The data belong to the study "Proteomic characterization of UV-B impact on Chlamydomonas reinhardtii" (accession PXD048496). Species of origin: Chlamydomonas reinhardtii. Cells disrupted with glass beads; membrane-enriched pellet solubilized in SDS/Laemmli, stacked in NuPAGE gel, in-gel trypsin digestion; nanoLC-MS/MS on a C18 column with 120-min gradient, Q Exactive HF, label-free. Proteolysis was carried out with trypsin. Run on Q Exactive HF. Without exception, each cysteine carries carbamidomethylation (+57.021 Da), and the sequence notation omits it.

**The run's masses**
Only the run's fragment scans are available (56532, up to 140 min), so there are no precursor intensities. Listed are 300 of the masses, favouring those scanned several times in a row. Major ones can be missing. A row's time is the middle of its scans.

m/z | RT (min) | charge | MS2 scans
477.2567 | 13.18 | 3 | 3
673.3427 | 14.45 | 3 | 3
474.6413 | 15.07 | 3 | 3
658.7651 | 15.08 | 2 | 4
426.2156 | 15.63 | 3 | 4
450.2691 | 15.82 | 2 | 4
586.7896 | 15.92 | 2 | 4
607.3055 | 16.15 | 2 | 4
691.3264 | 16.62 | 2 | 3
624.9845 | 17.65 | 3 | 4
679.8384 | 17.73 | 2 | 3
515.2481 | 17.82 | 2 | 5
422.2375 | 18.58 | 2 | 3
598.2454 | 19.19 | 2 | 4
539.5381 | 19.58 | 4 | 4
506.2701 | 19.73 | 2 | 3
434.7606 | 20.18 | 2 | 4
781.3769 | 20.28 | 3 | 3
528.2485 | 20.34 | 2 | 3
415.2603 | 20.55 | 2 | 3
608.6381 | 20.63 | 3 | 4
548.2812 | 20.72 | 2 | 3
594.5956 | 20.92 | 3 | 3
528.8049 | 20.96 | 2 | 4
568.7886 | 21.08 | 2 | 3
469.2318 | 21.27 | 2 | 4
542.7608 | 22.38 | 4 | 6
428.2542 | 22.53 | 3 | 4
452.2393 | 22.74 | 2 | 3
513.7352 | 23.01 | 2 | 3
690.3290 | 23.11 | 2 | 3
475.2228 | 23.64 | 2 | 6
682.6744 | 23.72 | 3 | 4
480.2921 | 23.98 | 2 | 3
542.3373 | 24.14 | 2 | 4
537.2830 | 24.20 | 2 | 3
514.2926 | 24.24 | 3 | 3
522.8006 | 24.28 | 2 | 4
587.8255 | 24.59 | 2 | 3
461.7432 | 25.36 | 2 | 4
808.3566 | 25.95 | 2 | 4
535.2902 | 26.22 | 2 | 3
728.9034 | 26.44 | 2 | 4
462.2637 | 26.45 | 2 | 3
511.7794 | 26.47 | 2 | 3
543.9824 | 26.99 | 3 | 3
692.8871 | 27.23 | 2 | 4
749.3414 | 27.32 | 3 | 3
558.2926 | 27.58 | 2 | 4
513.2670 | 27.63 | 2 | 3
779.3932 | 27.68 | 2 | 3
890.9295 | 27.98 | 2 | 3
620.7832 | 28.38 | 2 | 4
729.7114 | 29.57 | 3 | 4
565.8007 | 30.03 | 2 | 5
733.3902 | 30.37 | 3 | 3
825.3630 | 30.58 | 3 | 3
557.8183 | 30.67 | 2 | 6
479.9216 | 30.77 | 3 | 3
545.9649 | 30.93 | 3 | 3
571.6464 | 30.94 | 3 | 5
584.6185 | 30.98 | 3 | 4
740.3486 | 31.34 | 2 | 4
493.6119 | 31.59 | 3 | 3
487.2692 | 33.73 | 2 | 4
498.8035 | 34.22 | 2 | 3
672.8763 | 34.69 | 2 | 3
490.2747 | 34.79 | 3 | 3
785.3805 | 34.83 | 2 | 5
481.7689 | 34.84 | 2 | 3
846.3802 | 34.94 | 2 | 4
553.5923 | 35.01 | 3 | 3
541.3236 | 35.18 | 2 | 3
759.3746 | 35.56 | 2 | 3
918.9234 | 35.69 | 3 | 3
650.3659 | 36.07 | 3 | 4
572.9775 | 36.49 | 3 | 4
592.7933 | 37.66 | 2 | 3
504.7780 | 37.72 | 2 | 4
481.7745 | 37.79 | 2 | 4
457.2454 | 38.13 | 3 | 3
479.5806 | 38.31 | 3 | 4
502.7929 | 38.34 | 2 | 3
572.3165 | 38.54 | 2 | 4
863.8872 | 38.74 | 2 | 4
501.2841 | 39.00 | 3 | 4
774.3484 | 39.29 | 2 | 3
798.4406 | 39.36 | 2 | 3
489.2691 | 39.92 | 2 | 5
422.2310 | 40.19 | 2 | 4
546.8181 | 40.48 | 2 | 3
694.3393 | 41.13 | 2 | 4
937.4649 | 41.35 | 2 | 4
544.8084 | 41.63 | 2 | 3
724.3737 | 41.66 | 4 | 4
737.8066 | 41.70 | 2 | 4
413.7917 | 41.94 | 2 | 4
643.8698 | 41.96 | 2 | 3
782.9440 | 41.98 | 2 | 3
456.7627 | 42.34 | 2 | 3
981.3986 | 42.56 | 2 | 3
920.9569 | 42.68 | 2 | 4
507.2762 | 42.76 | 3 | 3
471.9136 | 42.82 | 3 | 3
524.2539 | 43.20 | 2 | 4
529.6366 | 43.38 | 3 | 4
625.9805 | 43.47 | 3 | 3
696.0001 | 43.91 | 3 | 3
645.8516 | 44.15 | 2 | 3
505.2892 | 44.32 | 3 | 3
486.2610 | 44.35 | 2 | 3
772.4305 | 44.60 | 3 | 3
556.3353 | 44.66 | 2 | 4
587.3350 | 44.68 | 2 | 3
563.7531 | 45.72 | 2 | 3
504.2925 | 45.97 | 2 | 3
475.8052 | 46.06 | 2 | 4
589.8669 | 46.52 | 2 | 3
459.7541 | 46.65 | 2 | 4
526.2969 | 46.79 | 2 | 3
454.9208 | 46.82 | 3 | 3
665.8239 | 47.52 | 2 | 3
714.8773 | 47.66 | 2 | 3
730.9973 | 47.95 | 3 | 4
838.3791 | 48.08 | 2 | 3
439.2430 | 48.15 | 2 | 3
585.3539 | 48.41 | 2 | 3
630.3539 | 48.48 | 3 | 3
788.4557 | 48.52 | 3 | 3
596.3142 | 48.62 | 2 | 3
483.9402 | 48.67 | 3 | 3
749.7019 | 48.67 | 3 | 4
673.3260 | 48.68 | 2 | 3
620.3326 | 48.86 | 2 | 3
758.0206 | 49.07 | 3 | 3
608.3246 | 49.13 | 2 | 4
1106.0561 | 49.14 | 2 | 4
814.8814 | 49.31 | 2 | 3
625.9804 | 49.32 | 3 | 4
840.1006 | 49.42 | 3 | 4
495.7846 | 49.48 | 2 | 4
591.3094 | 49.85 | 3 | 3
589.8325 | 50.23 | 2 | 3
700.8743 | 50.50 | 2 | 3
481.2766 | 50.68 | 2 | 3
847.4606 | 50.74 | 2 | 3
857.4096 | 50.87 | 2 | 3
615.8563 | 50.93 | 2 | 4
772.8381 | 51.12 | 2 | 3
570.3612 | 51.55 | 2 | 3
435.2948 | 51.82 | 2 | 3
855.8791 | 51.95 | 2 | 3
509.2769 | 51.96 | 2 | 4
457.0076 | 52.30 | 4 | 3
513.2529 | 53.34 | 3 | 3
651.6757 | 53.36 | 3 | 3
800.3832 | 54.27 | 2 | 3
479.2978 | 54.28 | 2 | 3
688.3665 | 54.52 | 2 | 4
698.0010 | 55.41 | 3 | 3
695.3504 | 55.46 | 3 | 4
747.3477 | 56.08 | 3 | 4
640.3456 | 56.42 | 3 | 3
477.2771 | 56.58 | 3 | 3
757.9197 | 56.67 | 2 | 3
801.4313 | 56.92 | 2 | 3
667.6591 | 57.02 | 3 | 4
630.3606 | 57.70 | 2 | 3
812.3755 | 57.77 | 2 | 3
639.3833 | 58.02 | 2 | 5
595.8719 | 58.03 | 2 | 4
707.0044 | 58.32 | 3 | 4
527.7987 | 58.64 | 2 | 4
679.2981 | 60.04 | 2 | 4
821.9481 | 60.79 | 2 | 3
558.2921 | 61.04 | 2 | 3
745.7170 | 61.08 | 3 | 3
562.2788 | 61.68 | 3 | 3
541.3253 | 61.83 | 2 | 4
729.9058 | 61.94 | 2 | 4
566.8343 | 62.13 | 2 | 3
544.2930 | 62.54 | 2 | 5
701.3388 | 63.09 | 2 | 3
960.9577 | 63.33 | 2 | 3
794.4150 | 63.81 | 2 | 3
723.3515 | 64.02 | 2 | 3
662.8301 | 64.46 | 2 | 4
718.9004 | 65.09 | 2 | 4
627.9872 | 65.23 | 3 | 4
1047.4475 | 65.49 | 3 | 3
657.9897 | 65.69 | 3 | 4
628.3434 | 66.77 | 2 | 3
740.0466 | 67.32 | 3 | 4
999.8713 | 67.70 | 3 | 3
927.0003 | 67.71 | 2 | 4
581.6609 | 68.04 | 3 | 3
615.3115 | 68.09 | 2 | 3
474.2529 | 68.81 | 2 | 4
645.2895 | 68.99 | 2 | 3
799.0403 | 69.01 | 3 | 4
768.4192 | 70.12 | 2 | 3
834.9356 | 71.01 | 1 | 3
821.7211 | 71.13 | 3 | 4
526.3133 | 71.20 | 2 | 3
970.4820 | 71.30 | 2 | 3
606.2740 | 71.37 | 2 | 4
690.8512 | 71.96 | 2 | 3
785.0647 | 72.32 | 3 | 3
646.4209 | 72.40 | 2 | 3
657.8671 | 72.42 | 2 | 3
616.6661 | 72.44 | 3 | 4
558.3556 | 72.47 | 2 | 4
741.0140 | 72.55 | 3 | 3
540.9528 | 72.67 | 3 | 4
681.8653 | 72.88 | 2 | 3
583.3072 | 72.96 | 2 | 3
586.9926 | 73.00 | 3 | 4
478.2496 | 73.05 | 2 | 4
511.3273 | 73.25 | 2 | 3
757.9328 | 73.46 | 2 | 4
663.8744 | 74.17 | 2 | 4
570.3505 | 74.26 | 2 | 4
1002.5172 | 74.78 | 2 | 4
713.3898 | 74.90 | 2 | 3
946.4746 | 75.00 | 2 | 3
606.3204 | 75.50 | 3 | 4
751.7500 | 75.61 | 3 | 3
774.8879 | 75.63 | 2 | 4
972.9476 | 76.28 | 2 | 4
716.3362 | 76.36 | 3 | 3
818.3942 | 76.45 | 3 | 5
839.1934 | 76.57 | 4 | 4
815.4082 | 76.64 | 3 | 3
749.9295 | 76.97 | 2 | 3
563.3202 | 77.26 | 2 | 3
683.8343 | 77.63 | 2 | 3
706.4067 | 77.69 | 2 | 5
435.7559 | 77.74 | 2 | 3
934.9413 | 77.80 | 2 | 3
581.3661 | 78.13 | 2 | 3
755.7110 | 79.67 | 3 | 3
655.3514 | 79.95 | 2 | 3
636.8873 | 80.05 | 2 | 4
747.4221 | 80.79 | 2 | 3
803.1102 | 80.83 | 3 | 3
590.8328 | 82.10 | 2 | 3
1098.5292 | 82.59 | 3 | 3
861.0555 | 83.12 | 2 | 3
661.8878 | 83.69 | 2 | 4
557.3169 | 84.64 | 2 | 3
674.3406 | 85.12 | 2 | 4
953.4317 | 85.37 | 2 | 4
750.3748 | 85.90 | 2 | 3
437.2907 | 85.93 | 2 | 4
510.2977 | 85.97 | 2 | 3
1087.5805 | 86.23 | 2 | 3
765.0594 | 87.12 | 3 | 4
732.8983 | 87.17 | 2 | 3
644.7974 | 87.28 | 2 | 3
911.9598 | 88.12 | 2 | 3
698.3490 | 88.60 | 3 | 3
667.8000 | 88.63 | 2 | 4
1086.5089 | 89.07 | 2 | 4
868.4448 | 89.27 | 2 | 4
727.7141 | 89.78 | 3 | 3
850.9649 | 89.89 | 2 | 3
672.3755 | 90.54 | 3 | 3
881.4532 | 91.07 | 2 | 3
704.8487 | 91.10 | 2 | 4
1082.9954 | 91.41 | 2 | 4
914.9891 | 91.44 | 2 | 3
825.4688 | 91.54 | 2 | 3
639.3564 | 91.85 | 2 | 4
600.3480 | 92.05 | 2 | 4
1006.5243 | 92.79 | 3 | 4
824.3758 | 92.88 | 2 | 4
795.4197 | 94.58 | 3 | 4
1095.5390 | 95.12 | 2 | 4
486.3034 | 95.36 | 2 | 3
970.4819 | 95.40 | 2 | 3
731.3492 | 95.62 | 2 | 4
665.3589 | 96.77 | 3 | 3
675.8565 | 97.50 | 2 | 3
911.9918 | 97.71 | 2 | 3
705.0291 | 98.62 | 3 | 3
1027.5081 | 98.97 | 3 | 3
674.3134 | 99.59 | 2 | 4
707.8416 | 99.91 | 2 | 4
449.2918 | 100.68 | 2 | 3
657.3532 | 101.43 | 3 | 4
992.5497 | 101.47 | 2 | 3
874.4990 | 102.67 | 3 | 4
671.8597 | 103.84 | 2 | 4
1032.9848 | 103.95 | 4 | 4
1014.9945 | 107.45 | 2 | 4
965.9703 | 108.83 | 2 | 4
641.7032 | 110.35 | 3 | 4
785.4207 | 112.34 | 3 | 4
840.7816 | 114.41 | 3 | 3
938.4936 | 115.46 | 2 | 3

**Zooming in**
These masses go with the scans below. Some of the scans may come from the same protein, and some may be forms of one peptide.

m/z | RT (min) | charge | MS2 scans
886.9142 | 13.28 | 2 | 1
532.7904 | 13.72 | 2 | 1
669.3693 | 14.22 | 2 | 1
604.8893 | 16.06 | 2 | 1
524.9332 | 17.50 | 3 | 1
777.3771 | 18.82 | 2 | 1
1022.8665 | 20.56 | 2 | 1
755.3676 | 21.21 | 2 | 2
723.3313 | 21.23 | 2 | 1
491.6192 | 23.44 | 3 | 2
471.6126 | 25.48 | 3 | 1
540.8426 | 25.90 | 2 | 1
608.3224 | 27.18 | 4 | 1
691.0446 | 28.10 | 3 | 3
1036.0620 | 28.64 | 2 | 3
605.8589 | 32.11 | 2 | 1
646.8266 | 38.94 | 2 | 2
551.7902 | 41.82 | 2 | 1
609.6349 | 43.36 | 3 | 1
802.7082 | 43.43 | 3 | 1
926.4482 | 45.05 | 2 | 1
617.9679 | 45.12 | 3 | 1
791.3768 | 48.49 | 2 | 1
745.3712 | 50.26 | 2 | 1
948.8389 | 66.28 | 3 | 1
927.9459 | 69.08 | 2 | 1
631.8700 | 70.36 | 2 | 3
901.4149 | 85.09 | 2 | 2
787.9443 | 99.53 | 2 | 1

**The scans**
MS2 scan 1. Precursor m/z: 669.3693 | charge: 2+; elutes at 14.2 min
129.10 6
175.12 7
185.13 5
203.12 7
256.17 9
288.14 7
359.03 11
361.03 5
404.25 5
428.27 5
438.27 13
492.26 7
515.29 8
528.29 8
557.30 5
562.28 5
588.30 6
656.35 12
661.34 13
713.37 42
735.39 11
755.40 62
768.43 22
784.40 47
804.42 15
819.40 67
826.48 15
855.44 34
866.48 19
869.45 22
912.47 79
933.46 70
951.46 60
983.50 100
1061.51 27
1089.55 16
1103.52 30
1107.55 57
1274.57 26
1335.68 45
Ions assigned:
y1: 175.12
y6: 528.29
y8: 656.35
y9: 713.37
y10: 784.40
y11: 855.44
y12: 912.47
y13: 983.50
b2: 185.13
b3: 256.17
Shortlist: {"ALAVAGAAGGAGGAAPR": "99%"}

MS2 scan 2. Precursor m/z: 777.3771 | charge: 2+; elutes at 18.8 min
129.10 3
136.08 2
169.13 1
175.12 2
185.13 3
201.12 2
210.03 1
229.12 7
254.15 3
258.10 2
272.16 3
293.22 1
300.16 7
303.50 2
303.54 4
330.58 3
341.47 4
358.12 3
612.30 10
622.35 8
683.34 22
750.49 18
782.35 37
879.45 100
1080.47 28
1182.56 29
Ions assigned:
y6: 612.30
y7: 683.34
y9: 879.45
y12: 1182.56
b2: 229.12
b3: 300.16
y1-H2O: 129.10
a2: 201.12
a3: 272.16
Shortlist: {"LDAADSTPVASSSGFK picked at isotope +1": "90%"}

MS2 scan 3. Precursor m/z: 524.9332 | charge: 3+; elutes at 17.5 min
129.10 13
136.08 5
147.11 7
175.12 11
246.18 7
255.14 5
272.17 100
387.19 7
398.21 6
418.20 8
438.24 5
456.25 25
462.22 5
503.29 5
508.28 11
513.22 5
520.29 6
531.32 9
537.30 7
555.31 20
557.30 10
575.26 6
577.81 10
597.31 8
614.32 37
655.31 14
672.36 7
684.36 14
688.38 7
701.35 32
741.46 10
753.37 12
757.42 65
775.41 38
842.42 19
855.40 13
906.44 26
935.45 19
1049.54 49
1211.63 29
Ions assigned: none
Shortlist: no confident match

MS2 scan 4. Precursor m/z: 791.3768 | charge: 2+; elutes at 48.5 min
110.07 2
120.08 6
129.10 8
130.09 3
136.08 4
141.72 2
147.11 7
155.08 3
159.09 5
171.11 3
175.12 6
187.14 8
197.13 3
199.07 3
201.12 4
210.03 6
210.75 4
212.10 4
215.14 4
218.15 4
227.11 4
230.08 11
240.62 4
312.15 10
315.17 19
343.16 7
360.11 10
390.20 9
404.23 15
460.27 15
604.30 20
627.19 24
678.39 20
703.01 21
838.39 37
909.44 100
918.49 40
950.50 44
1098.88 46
Ions assigned:
y1: 147.11
y2: 218.15
y3: 404.23
y5: 604.30
y7: 838.39
y8: 909.44
b2: 215.14
y1-H2O: 129.10
y1-NH3: 130.09
y2-NH3: 201.12
b2-H2O: 197.13
b3-H2O: 312.15
a2: 187.14
internal VA: 171.11
imm Y: 136.08
imm W: 159.09
Shortlist: {"LTDEDVAYAAEWAK": "99%"}

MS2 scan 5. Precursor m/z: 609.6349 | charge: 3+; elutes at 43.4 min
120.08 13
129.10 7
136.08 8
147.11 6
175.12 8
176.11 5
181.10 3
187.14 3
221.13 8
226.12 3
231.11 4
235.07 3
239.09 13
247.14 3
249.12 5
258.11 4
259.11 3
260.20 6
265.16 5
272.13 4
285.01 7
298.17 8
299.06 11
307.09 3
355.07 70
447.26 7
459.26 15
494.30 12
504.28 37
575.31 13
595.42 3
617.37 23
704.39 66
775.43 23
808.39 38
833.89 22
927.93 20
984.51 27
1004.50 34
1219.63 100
Ions assigned:
y1: 147.11
y4: 447.26
y5: 504.28
y6: 617.37
y7: 704.39
y8: 775.43
b2: 249.12
y1-H2O: 129.10
b2-H2O: 231.11
a2: 221.13
internal GSN: 259.11
imm F: 120.08
Shortlist: {"FTFGSAADGPTASLGSNVK": "90%"}

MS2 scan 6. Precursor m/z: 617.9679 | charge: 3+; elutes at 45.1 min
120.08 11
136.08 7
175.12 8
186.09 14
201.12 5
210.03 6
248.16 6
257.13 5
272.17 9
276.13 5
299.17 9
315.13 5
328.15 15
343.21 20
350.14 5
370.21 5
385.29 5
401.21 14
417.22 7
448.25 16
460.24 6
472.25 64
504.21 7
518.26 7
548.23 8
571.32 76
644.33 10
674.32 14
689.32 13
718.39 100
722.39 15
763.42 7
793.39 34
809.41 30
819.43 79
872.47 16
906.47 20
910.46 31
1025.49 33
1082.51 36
Ions assigned:
y1: 175.12
y2: 272.17
y3: 343.21
y4: 472.25
y5: 571.32
y6: 718.39
y7: 819.43
b2: 186.09
b3: 299.17
y7-H2O²⁺: 401.21
y8-H2O: 872.47
internal ADAG: 315.13
imm F: 120.08
imm Y: 136.08
Shortlist: {"ANLYADAGADATFVEAPR": "99%"}

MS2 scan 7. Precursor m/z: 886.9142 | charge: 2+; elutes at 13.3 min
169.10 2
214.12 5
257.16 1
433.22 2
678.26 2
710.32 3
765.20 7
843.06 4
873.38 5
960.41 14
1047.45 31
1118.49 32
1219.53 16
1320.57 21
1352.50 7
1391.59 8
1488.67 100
Ions assigned:
y5: 433.22
y7: 710.32
y8: 873.38
y9: 960.41
y10: 1047.45
y11: 1118.49
y12: 1219.53
y13: 1320.57
y14: 1391.59
y15: 1488.67
b3: 214.12
internal AP: 169.10
Shortlist: {"AAAAPATTASSYNYGGGSR": "99%"}

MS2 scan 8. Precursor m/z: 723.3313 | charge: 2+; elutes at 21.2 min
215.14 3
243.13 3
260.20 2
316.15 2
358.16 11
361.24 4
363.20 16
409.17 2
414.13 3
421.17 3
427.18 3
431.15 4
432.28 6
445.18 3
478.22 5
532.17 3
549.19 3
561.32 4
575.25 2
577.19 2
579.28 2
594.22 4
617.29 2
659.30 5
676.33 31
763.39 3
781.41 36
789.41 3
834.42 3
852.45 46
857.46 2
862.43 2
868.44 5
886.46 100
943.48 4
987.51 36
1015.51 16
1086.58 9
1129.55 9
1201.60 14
Ions assigned:
y2: 260.20
y3: 361.24
y4: 432.28
y5: 561.32
y7: 781.41
y8: 852.45
y9: 1015.51
y10: 1129.55
b4: 431.15
b5: 594.22
b4-NH3: 414.13
b5-NH3: 577.19
internal AGYE: 421.17
Shortlist: {"DSNNYAGYEATLK": "99%"}
Likely interfering peptide: IEDVTPIPTDSTR [z=2] - b2 243.13, b3 358.16, y3 363.20, y4 478.22, y6 676.33, y7 789.41, y8 886.46, y9 987.51, y10 1086.58, y11 1201.60

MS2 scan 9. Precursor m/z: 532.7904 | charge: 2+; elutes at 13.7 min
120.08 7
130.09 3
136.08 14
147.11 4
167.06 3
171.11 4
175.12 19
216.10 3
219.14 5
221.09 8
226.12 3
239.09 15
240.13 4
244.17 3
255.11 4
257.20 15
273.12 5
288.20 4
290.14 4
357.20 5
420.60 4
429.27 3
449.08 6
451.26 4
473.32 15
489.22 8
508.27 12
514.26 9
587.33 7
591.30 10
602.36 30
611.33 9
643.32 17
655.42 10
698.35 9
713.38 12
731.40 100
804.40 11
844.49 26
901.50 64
Ions assigned:
y1: 175.12
y4: 473.32
y5: 602.36
y6: 731.40
y7: 844.49
y8: 901.50
y8²⁺: 451.26
b2: 221.09
y6-H2O²⁺: 357.20
internal GL: 171.11
imm Y: 136.08
Shortlist: {"YGLEEAVKR": "99%"}

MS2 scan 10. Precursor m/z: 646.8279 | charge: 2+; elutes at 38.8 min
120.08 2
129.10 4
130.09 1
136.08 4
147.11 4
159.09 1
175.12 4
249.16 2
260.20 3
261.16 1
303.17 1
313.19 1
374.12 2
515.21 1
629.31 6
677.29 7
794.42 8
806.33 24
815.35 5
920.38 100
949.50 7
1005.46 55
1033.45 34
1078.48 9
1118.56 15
Ions assigned:
y1: 147.11
y2: 260.20
b5: 677.29
b6: 806.33
b7: 920.38
b8: 1033.45
y1-H2O: 129.10
y1-NH3: 130.09
a8: 1005.46
imm F: 120.08
Shortlist: {"(fo)-RDETFENIIK": "65%"}

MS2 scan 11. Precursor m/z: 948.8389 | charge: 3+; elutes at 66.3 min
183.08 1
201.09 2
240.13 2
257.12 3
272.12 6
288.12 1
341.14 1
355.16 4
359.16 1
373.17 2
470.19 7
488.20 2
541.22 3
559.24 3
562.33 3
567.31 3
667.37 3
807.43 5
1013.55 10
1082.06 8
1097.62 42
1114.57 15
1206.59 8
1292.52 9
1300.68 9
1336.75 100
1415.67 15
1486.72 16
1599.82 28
Ions assigned:
y10: 1013.55
y13: 1300.68
y14: 1415.67
y15: 1486.72
y16: 1599.82
b3: 257.12
internal ADT: 288.12
Shortlist: {"AGQISGAVPTLHIIADADTGGGNVLNVQR": "60%"}

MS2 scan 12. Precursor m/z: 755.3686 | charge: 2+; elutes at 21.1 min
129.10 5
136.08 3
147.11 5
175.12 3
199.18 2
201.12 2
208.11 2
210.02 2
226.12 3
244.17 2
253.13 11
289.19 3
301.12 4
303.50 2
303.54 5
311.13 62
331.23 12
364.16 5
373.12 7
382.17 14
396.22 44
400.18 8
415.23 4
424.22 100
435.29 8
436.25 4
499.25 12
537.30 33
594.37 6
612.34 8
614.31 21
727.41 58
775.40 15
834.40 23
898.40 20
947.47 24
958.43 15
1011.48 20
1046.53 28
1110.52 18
Ions assigned:
y1: 147.11
y3: 289.19
y4: 436.25
y8: 898.40
y9: 1011.48
b3: 400.18
b4: 499.25
b5: 612.34
y1-H2O: 129.10
y2-NH3: 201.12
y8-CH4SO: 834.40
b2-H2O: 253.13
b3-H2O: 382.17
Shortlist: {"(fo)-NKEVIGM(ox)EEFAAK": "70%"}

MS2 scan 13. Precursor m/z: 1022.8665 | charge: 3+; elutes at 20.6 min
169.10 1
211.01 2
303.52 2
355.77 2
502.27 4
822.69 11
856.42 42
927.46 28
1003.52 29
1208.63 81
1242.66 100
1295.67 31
Ions assigned:
y9: 856.42
y10: 927.46
y13: 1208.63
y14: 1295.67
b10: 1003.52
b10²⁺: 502.27
b13: 1242.66
internal PA: 169.10
Shortlist: {"RPPVQPAGEAPAAPATSTASPALAPAAGAGQER picked at isotope +1": "60%"}

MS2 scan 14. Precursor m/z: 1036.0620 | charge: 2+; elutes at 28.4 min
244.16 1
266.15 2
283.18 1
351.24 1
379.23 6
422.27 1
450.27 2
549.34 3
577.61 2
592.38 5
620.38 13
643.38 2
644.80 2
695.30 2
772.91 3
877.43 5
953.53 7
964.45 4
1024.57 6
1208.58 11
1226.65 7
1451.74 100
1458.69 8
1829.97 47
Ions assigned:
y2: 244.16
y6: 643.38
y9: 953.53
y10: 1024.57
y12: 1226.65
y14: 1451.74
y18: 1829.97
b7: 620.38
a7: 592.38
internal APP: 266.15
internal LAPP: 379.23
Shortlist: {"GLAPPALPQSDAPNVAAEKPK": "90%"}

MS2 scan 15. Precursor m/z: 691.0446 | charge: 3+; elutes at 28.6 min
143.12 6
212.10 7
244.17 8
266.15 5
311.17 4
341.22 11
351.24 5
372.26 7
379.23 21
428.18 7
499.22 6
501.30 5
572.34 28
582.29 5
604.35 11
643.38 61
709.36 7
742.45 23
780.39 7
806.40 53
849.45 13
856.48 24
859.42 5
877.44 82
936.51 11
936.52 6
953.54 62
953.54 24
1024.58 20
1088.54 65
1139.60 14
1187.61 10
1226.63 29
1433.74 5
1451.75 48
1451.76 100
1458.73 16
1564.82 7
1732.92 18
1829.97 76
Same neutral mass as scan 14, at another charge and at about the same time. The peaks in common include that scan's y2, y6, y9, y10, y12, y14 and y18.
Ions assigned:
y2: 244.17
y3: 372.26
y4: 501.30
y5: 572.34
y6: 643.38
y7: 742.45
y8: 856.48
y9: 953.54
y10: 1024.58
y11: 1139.60
y12: 1226.63
y14: 1451.75
y15: 1564.82
y17: 1732.92
y18: 1829.97
y9-NH3: 936.52
y14-H2O: 1433.74
a2: 143.12
internal PN: 212.10
internal APP: 266.15
internal PNV: 311.17
internal LAPP: 379.23
internal PQSD: 428.18
internal PQSDA: 499.22
internal PNVAAE: 582.29
internal PPALPQ: 604.35
Shortlist: {"GLAPPALPQSDAPNVAAEKPK": "99%"}

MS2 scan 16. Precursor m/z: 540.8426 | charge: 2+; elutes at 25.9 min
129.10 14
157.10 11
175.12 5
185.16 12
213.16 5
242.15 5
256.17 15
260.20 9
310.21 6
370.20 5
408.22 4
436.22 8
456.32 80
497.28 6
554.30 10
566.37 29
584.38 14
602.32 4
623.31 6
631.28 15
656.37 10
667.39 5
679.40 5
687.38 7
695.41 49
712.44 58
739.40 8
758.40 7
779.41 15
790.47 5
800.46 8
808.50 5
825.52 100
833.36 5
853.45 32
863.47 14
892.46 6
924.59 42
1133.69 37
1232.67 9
Ions assigned:
y2: 260.20
y4: 456.32
y5: 584.38
y6: 712.44
y7: 825.52
y8: 924.59
b2: 157.10
b3: 256.17
y6-NH3: 695.41
y7-NH3: 808.50
a2: 129.10
internal VL-CO: 185.16
internal VL: 213.16
internal LQ: 242.15
internal PVL: 310.21
Shortlist: {"GVVLQQPVLK": "99%"}

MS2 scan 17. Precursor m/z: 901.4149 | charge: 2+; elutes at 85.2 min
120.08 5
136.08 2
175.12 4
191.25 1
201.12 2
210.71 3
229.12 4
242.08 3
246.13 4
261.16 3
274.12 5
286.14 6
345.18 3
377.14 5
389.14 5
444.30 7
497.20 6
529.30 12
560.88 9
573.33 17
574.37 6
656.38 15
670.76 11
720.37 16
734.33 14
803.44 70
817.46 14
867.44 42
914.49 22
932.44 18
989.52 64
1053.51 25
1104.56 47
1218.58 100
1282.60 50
Ions assigned:
y1: 175.12
y4: 444.30
y5: 573.33
y6: 720.37
y7: 867.44
y8: 1053.51
y10: 1282.60
b2: 229.12
b3: 286.14
y7-CH4SO: 803.44
y8-CH4SO: 989.52
y10-CH4SO: 1218.58
a2: 201.12
internal FND: 377.14
imm F: 120.08
Shortlist: {"IDGSFNDWFM(ox)EAVVR": "99%"}

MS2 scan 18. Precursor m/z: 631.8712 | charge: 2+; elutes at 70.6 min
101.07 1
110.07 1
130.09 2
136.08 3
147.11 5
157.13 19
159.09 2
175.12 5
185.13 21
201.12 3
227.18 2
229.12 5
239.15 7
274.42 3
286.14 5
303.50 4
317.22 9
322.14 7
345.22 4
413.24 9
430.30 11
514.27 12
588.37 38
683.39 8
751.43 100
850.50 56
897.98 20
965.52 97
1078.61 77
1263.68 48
Ions assigned:
y1: 147.11
y3: 317.22
y4: 430.30
y6: 588.37
y7: 751.43
y8: 850.50
y9: 965.52
y10: 1078.61
b2: 185.13
b4: 413.24
y1-NH3: 130.09
a2: 157.13
internal LD-CO: 201.12
internal LL: 227.18
internal LD: 229.12
internal YGT: 322.14
imm Y: 136.08
Shortlist: {"ALLDVYGTLGIK": "99%"}

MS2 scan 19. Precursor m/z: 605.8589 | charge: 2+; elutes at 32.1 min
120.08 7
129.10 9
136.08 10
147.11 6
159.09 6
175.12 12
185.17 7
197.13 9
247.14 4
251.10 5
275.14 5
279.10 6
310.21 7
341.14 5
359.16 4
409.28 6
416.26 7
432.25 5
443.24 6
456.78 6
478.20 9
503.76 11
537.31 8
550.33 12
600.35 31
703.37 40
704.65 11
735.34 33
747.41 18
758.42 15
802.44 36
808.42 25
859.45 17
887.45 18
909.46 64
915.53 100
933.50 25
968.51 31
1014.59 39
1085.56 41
Ions assigned:
y1: 175.12
y4: 416.26
y7: 703.37
y8: 802.44
y9: 915.53
y10: 1014.59
b2: 197.13
b4: 409.28
internal PVL: 310.21
Shortlist: {"VPVLVATDVAAR": "99%"}

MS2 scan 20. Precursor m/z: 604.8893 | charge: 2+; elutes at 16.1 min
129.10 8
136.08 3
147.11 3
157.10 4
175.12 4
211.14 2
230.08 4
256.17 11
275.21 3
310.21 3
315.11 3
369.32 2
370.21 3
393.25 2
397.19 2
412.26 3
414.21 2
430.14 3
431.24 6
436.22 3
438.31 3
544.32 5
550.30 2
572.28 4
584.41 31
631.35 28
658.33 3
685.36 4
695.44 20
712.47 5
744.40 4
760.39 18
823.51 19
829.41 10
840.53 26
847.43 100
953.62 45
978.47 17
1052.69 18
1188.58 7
Against scan 16, this peptide measures about 128.09 Da heavier. Shared peaks include scan 16's b2 and b3. Shifted by that mass: that scan's y4 to 584.41 (y5 here), y5 to 712.47 (y6 here), y6 to 840.53 (y7 here), y7 to 953.62 (y8 here), y8 to 1052.69 (y9 here).
Ions assigned:
y1: 147.11
y2: 275.21
y5: 584.41
y6: 712.47
y7: 840.53
y8: 953.62
y9: 1052.69
b2: 157.10
b3: 256.17
y6-NH3: 695.44
y7-NH3: 823.51
y7-NH3²⁺: 412.26
a2: 129.10
internal PVL: 310.21
internal LQQ: 370.21
internal PVLK: 438.31
Shortlist: {"GVVLQQPVLKK": "99%"}

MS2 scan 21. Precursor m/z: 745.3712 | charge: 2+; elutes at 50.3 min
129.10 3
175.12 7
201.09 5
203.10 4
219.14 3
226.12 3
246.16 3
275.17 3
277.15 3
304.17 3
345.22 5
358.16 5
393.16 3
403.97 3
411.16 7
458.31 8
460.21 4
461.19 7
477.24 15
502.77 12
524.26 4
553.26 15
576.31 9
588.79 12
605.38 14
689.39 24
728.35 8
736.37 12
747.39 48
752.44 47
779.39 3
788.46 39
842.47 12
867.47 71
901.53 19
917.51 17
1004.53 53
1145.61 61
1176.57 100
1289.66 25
Ions assigned:
y1: 175.12
y2: 246.16
y3: 345.22
y4: 458.31
y5: 605.38
y6: 752.44
y7: 867.47
y8: 1004.53
y8²⁺: 502.77
y10: 1176.57
y10²⁺: 588.79
y11: 1289.66
b2: 201.09
p-H2O²⁺: 736.37
Shortlist: {"EAIGDHDFFLVAR": "90%"}
Likely interfering peptide: TEIDEIVLVGGSTR [z=2] - y5 477.24, y6 576.31, y7 689.39, y8 788.46, y11 1145.61

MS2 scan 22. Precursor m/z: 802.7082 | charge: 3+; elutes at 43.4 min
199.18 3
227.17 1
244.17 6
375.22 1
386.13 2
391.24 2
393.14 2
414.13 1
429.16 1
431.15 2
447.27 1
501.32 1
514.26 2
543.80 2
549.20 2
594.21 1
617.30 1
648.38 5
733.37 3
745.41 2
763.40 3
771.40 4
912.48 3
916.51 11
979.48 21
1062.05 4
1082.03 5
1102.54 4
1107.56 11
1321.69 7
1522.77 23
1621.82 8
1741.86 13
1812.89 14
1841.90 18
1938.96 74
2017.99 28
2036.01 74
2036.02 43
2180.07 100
Compared with scan 8, the neutral mass is about 960.45 Da heavier. Recurring here: scan 8's b4 and b5. Shifted by that mass: that scan's y3 to 1321.69 (y12 here), y7 to 1741.86 (y16 here), y8 to 1812.89 (y17 here).
Ions assigned:
y2: 244.17
y3: 391.24
y6: 648.38
y7: 763.40
y9: 979.48
y10: 1107.56
y12: 1321.69
y16: 1741.86
y17: 1812.89
y20²⁺: 1102.54
b4: 431.15
b5: 594.21
b4-NH3: 414.13
Shortlist: {"DSNNYAGYEATLKSEN(deam)GVTFPK": "98%"}

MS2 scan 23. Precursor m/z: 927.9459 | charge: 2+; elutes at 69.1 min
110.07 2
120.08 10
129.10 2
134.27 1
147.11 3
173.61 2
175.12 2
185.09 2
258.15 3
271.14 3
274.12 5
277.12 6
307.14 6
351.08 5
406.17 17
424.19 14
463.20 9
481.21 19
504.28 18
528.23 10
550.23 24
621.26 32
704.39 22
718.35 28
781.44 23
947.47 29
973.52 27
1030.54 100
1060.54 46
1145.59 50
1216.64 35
Against scan 5, this peptide measures about 27.99 Da heavier. Recurring here: scan 5's y1, y5 and y7. Shifted by that mass: scan 5's b2 to 277.12.
Ions assigned:
y1: 147.11
y5: 504.28
y7: 704.39
y10: 973.52
y11: 1030.54
y12: 1145.59
y13: 1216.64
b2: 277.12
b3: 424.19
b4: 481.21
y1-H2O: 129.10
b3-H2O: 406.17
b4-H2O: 463.20
b5-H2O: 550.23
b6-H2O: 621.26
internal SLG: 258.15
imm F: 120.08
Shortlist: {"(fo)-FTFGSAADGPTASLGSNVK": "85%"}

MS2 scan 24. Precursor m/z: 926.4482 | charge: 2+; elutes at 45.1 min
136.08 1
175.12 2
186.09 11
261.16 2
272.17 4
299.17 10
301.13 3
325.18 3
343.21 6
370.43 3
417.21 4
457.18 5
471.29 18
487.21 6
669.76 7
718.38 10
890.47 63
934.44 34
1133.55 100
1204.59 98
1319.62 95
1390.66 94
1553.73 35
The same neutral mass as scan 6, at another charge and at about the same time. Recurring here: that scan's b2, b3, y1, y2, y3 and y6.
Ions assigned:
y1: 175.12
y2: 272.17
y3: 343.21
y6: 718.38
y8: 890.47
y11: 1133.55
y12: 1204.59
y13: 1319.62
y14: 1390.66
y15: 1553.73
b2: 186.09
b3: 299.17
imm Y: 136.08
Shortlist: {"ANLYADAGADATFVEAPR": "99%"}

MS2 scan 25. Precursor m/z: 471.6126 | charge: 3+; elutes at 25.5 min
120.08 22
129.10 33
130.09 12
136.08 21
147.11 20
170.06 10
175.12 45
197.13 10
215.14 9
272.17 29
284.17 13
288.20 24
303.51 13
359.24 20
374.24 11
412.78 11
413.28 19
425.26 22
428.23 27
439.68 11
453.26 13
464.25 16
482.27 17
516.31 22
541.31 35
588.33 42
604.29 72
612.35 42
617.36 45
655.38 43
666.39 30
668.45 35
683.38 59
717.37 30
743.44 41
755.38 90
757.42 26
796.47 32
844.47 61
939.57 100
Ions assigned:
y1: 147.11
y3: 374.24
y5: 516.31
y6: 617.36
b4: 428.23
b5: 541.31
b6: 612.35
b7: 683.38
b8: 796.47
y1-H2O: 129.10
y1-NH3: 130.09
Shortlist: {"RAEALAALTAAQVK": "99%"}

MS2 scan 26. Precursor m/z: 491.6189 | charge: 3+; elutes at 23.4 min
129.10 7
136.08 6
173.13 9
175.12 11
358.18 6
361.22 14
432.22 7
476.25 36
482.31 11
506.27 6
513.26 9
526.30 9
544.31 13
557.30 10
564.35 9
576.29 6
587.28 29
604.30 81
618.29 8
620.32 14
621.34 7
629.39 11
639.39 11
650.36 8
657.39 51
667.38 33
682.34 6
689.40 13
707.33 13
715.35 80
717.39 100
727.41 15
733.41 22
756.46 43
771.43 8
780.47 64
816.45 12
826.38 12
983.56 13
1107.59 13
Ions assigned:
y1: 175.12
y3: 361.22
y4: 476.25
y5: 604.30
y6: 717.39
y7: 816.45
b6: 544.31
b7: 657.39
b8: 756.46
y5-NH3: 587.28
b6-H2O: 526.30
b7-H2O: 639.39
a7: 629.39
Shortlist: {"KVAASSLVLQDVSR": "99%"}

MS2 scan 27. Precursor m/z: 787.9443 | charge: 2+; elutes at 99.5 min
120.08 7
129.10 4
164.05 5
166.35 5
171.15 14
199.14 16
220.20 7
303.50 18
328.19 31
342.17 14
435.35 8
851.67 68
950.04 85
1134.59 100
Ions assigned:
y10: 1134.59
b2: 199.14
b3: 328.19
y1-H2O: 129.10
a2: 171.15
imm F: 120.08
Shortlist: {"VVEIGLDQIFNSLK": "60%"}

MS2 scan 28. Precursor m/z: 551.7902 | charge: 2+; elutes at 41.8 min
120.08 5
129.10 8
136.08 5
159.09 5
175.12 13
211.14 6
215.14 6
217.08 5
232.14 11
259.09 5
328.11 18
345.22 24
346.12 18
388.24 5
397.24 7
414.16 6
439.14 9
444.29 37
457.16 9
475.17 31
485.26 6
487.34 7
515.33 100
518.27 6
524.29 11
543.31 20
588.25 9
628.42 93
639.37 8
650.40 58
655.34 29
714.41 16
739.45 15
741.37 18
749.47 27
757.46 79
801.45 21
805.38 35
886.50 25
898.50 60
Ions assigned:
y1: 175.12
y2: 232.14
y3: 345.22
y4: 444.29
y5: 515.33
y6: 628.42
y7: 757.46
y8: 886.50
b2: 217.08
b3: 346.12
b4: 475.17
b5: 588.25
y7-H2O: 739.45
b3-H2O: 328.11
b4-H2O: 457.16
internal EE: 259.09
Shortlist: {"(fo)-STEELAVIGR": "85%"}

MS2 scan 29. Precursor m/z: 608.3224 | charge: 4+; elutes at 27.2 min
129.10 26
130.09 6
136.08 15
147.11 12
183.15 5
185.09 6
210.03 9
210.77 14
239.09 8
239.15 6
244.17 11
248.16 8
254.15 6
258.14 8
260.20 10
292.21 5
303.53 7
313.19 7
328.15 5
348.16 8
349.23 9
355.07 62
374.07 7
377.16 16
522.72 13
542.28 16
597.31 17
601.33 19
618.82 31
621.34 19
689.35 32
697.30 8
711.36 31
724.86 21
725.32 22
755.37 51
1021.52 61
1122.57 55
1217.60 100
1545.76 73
Ions assigned:
y1: 147.11
y11²⁺: 689.35
y12²⁺: 724.86
y13: 1545.76
b2: 185.09
b18²⁺: 1021.52
y1-H2O: 129.10
y1-NH3: 130.09
y2-H2O: 258.14
internal PSK: 313.19
Shortlist: {"SPLKFPSKPAVSEECRDLIEK": "90%"}

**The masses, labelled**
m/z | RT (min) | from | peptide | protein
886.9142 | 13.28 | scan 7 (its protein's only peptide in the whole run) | AAAAPATTASSYNYGGGSR | Uncharacterized protein (A0A2K3CYC1) (rests on one peptide)
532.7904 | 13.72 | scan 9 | YGLEEAVKR | Uncharacterized protein (A8IXQ5)
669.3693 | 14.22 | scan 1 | ALAVAGAAGGAGGAAPR | RNA helicase (A0A2K3DQE6)
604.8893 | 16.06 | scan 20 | GVVLQQPVLKK | PETO
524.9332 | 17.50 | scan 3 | unknown | -
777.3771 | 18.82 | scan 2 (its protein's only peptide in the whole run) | LDAADSTPVASSSGFK picked at isotope +1 | Uncharacterized protein (A0A2K3DVL4) (rests on one peptide)
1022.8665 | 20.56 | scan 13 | RPPVQPAGEAPAAPATSTASPALAPAAGAGQER picked at isotope +1 (uncertain) | Uncharacterized protein (A0A2K3CUU7), if the peptide is right
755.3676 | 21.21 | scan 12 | (fo)-NKEVIGM(ox)EEFAAK (uncertain) | Uncharacterized protein (A8IXQ5), if the peptide is right
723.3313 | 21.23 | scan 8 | DSNNYAGYEATLK | PETO
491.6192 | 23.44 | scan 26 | KVAASSLVLQDVSR | Mitochondrial NADH:ubiquinone oxidoreductase 19 kDa subunit (Q6QAY3)
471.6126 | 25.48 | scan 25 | RAEALAALTAAQVK | Uncharacterized protein (A0A2K3CUU7)
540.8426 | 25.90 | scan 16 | GVVLQQPVLK | PETO
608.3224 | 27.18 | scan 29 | SPLKFPSKPAVSEECRDLIEK | PHOT
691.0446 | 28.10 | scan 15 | GLAPPALPQSDAPNVAAEKPK | PETO
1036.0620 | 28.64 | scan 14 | GLAPPALPQSDAPNVAAEKPK | PETO
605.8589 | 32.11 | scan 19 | VPVLVATDVAAR | RNA helicase (A0A2K3DQE6)
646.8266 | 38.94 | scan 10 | (fo)-RDETFENIIK (uncertain) | PHOT, if the peptide is right
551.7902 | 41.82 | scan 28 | (fo)-STEELAVIGR | Uncharacterized protein (A8IXQ5)
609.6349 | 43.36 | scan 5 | FTFGSAADGPTASLGSNVK | Mitochondrial NADH:ubiquinone oxidoreductase 19 kDa subunit (Q6QAY3)
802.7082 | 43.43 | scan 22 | DSNNYAGYEATLKSEN(deam)GVTFPK | PETO
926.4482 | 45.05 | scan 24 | ANLYADAGADATFVEAPR | Uncharacterized protein (A8IXQ5)
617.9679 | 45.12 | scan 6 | ANLYADAGADATFVEAPR | Uncharacterized protein (A8IXQ5)
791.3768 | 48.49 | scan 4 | LTDEDVAYAAEWAK | Uncharacterized protein (A0A2K3DWU0)
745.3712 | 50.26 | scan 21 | EAIGDHDFFLVAR | Uncharacterized protein (A8IXQ5)
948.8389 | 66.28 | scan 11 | AGQISGAVPTLHIIADADTGGGNVLNVQR (uncertain) | Uncharacterized protein (A8IXQ5), if the peptide is right
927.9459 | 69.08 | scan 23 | (fo)-FTFGSAADGPTASLGSNVK | Mitochondrial NADH:ubiquinone oxidoreductase 19 kDa subunit (Q6QAY3)
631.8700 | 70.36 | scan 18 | ALLDVYGTLGIK | Uncharacterized protein (A8IXQ5)
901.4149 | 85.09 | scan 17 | IDGSFNDWFM(ox)EAVVR | PETO
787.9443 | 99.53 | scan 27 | VVEIGLDQIFNSLK (uncertain) | MI domain-containing protein (A0A2K3D4R1), if the peptide is right

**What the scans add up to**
- Scans 1 and 19: 2 peptides of RNA helicase (CHLRE_06g291150v5, A0A2K3DQE6). These scans cover residues 565-581 and 633-644 of its 818 residues.
- Scans 5, 23 and 26: 2 peptides of Mitochondrial NADH:ubiquinone oxidoreductase 19 kDa subunit (CHLRE_09g416150v5, Q6QAY3). These scans cover residues 34-52 and 84-97 of its 207 residues.
- Scans 6, 9, 18, 21, 24 and 28: 5 peptides of Uncharacterized protein (CHLRE_03g200250v5, A8IXQ5). These scans cover residues 179-191, 201-237 and 282-293 of its 346 residues. Scans 11 and 12 may belong here too.
- Scans 8, 14, 15, 16, 17, 20 and 22: 6 peptides of Cytochrome b6-f complex subunit petO, chloroplastic (PETO, Q9LLC6). These scans cover residues 52-62, 80-100 and 136-172 of its 198 residues.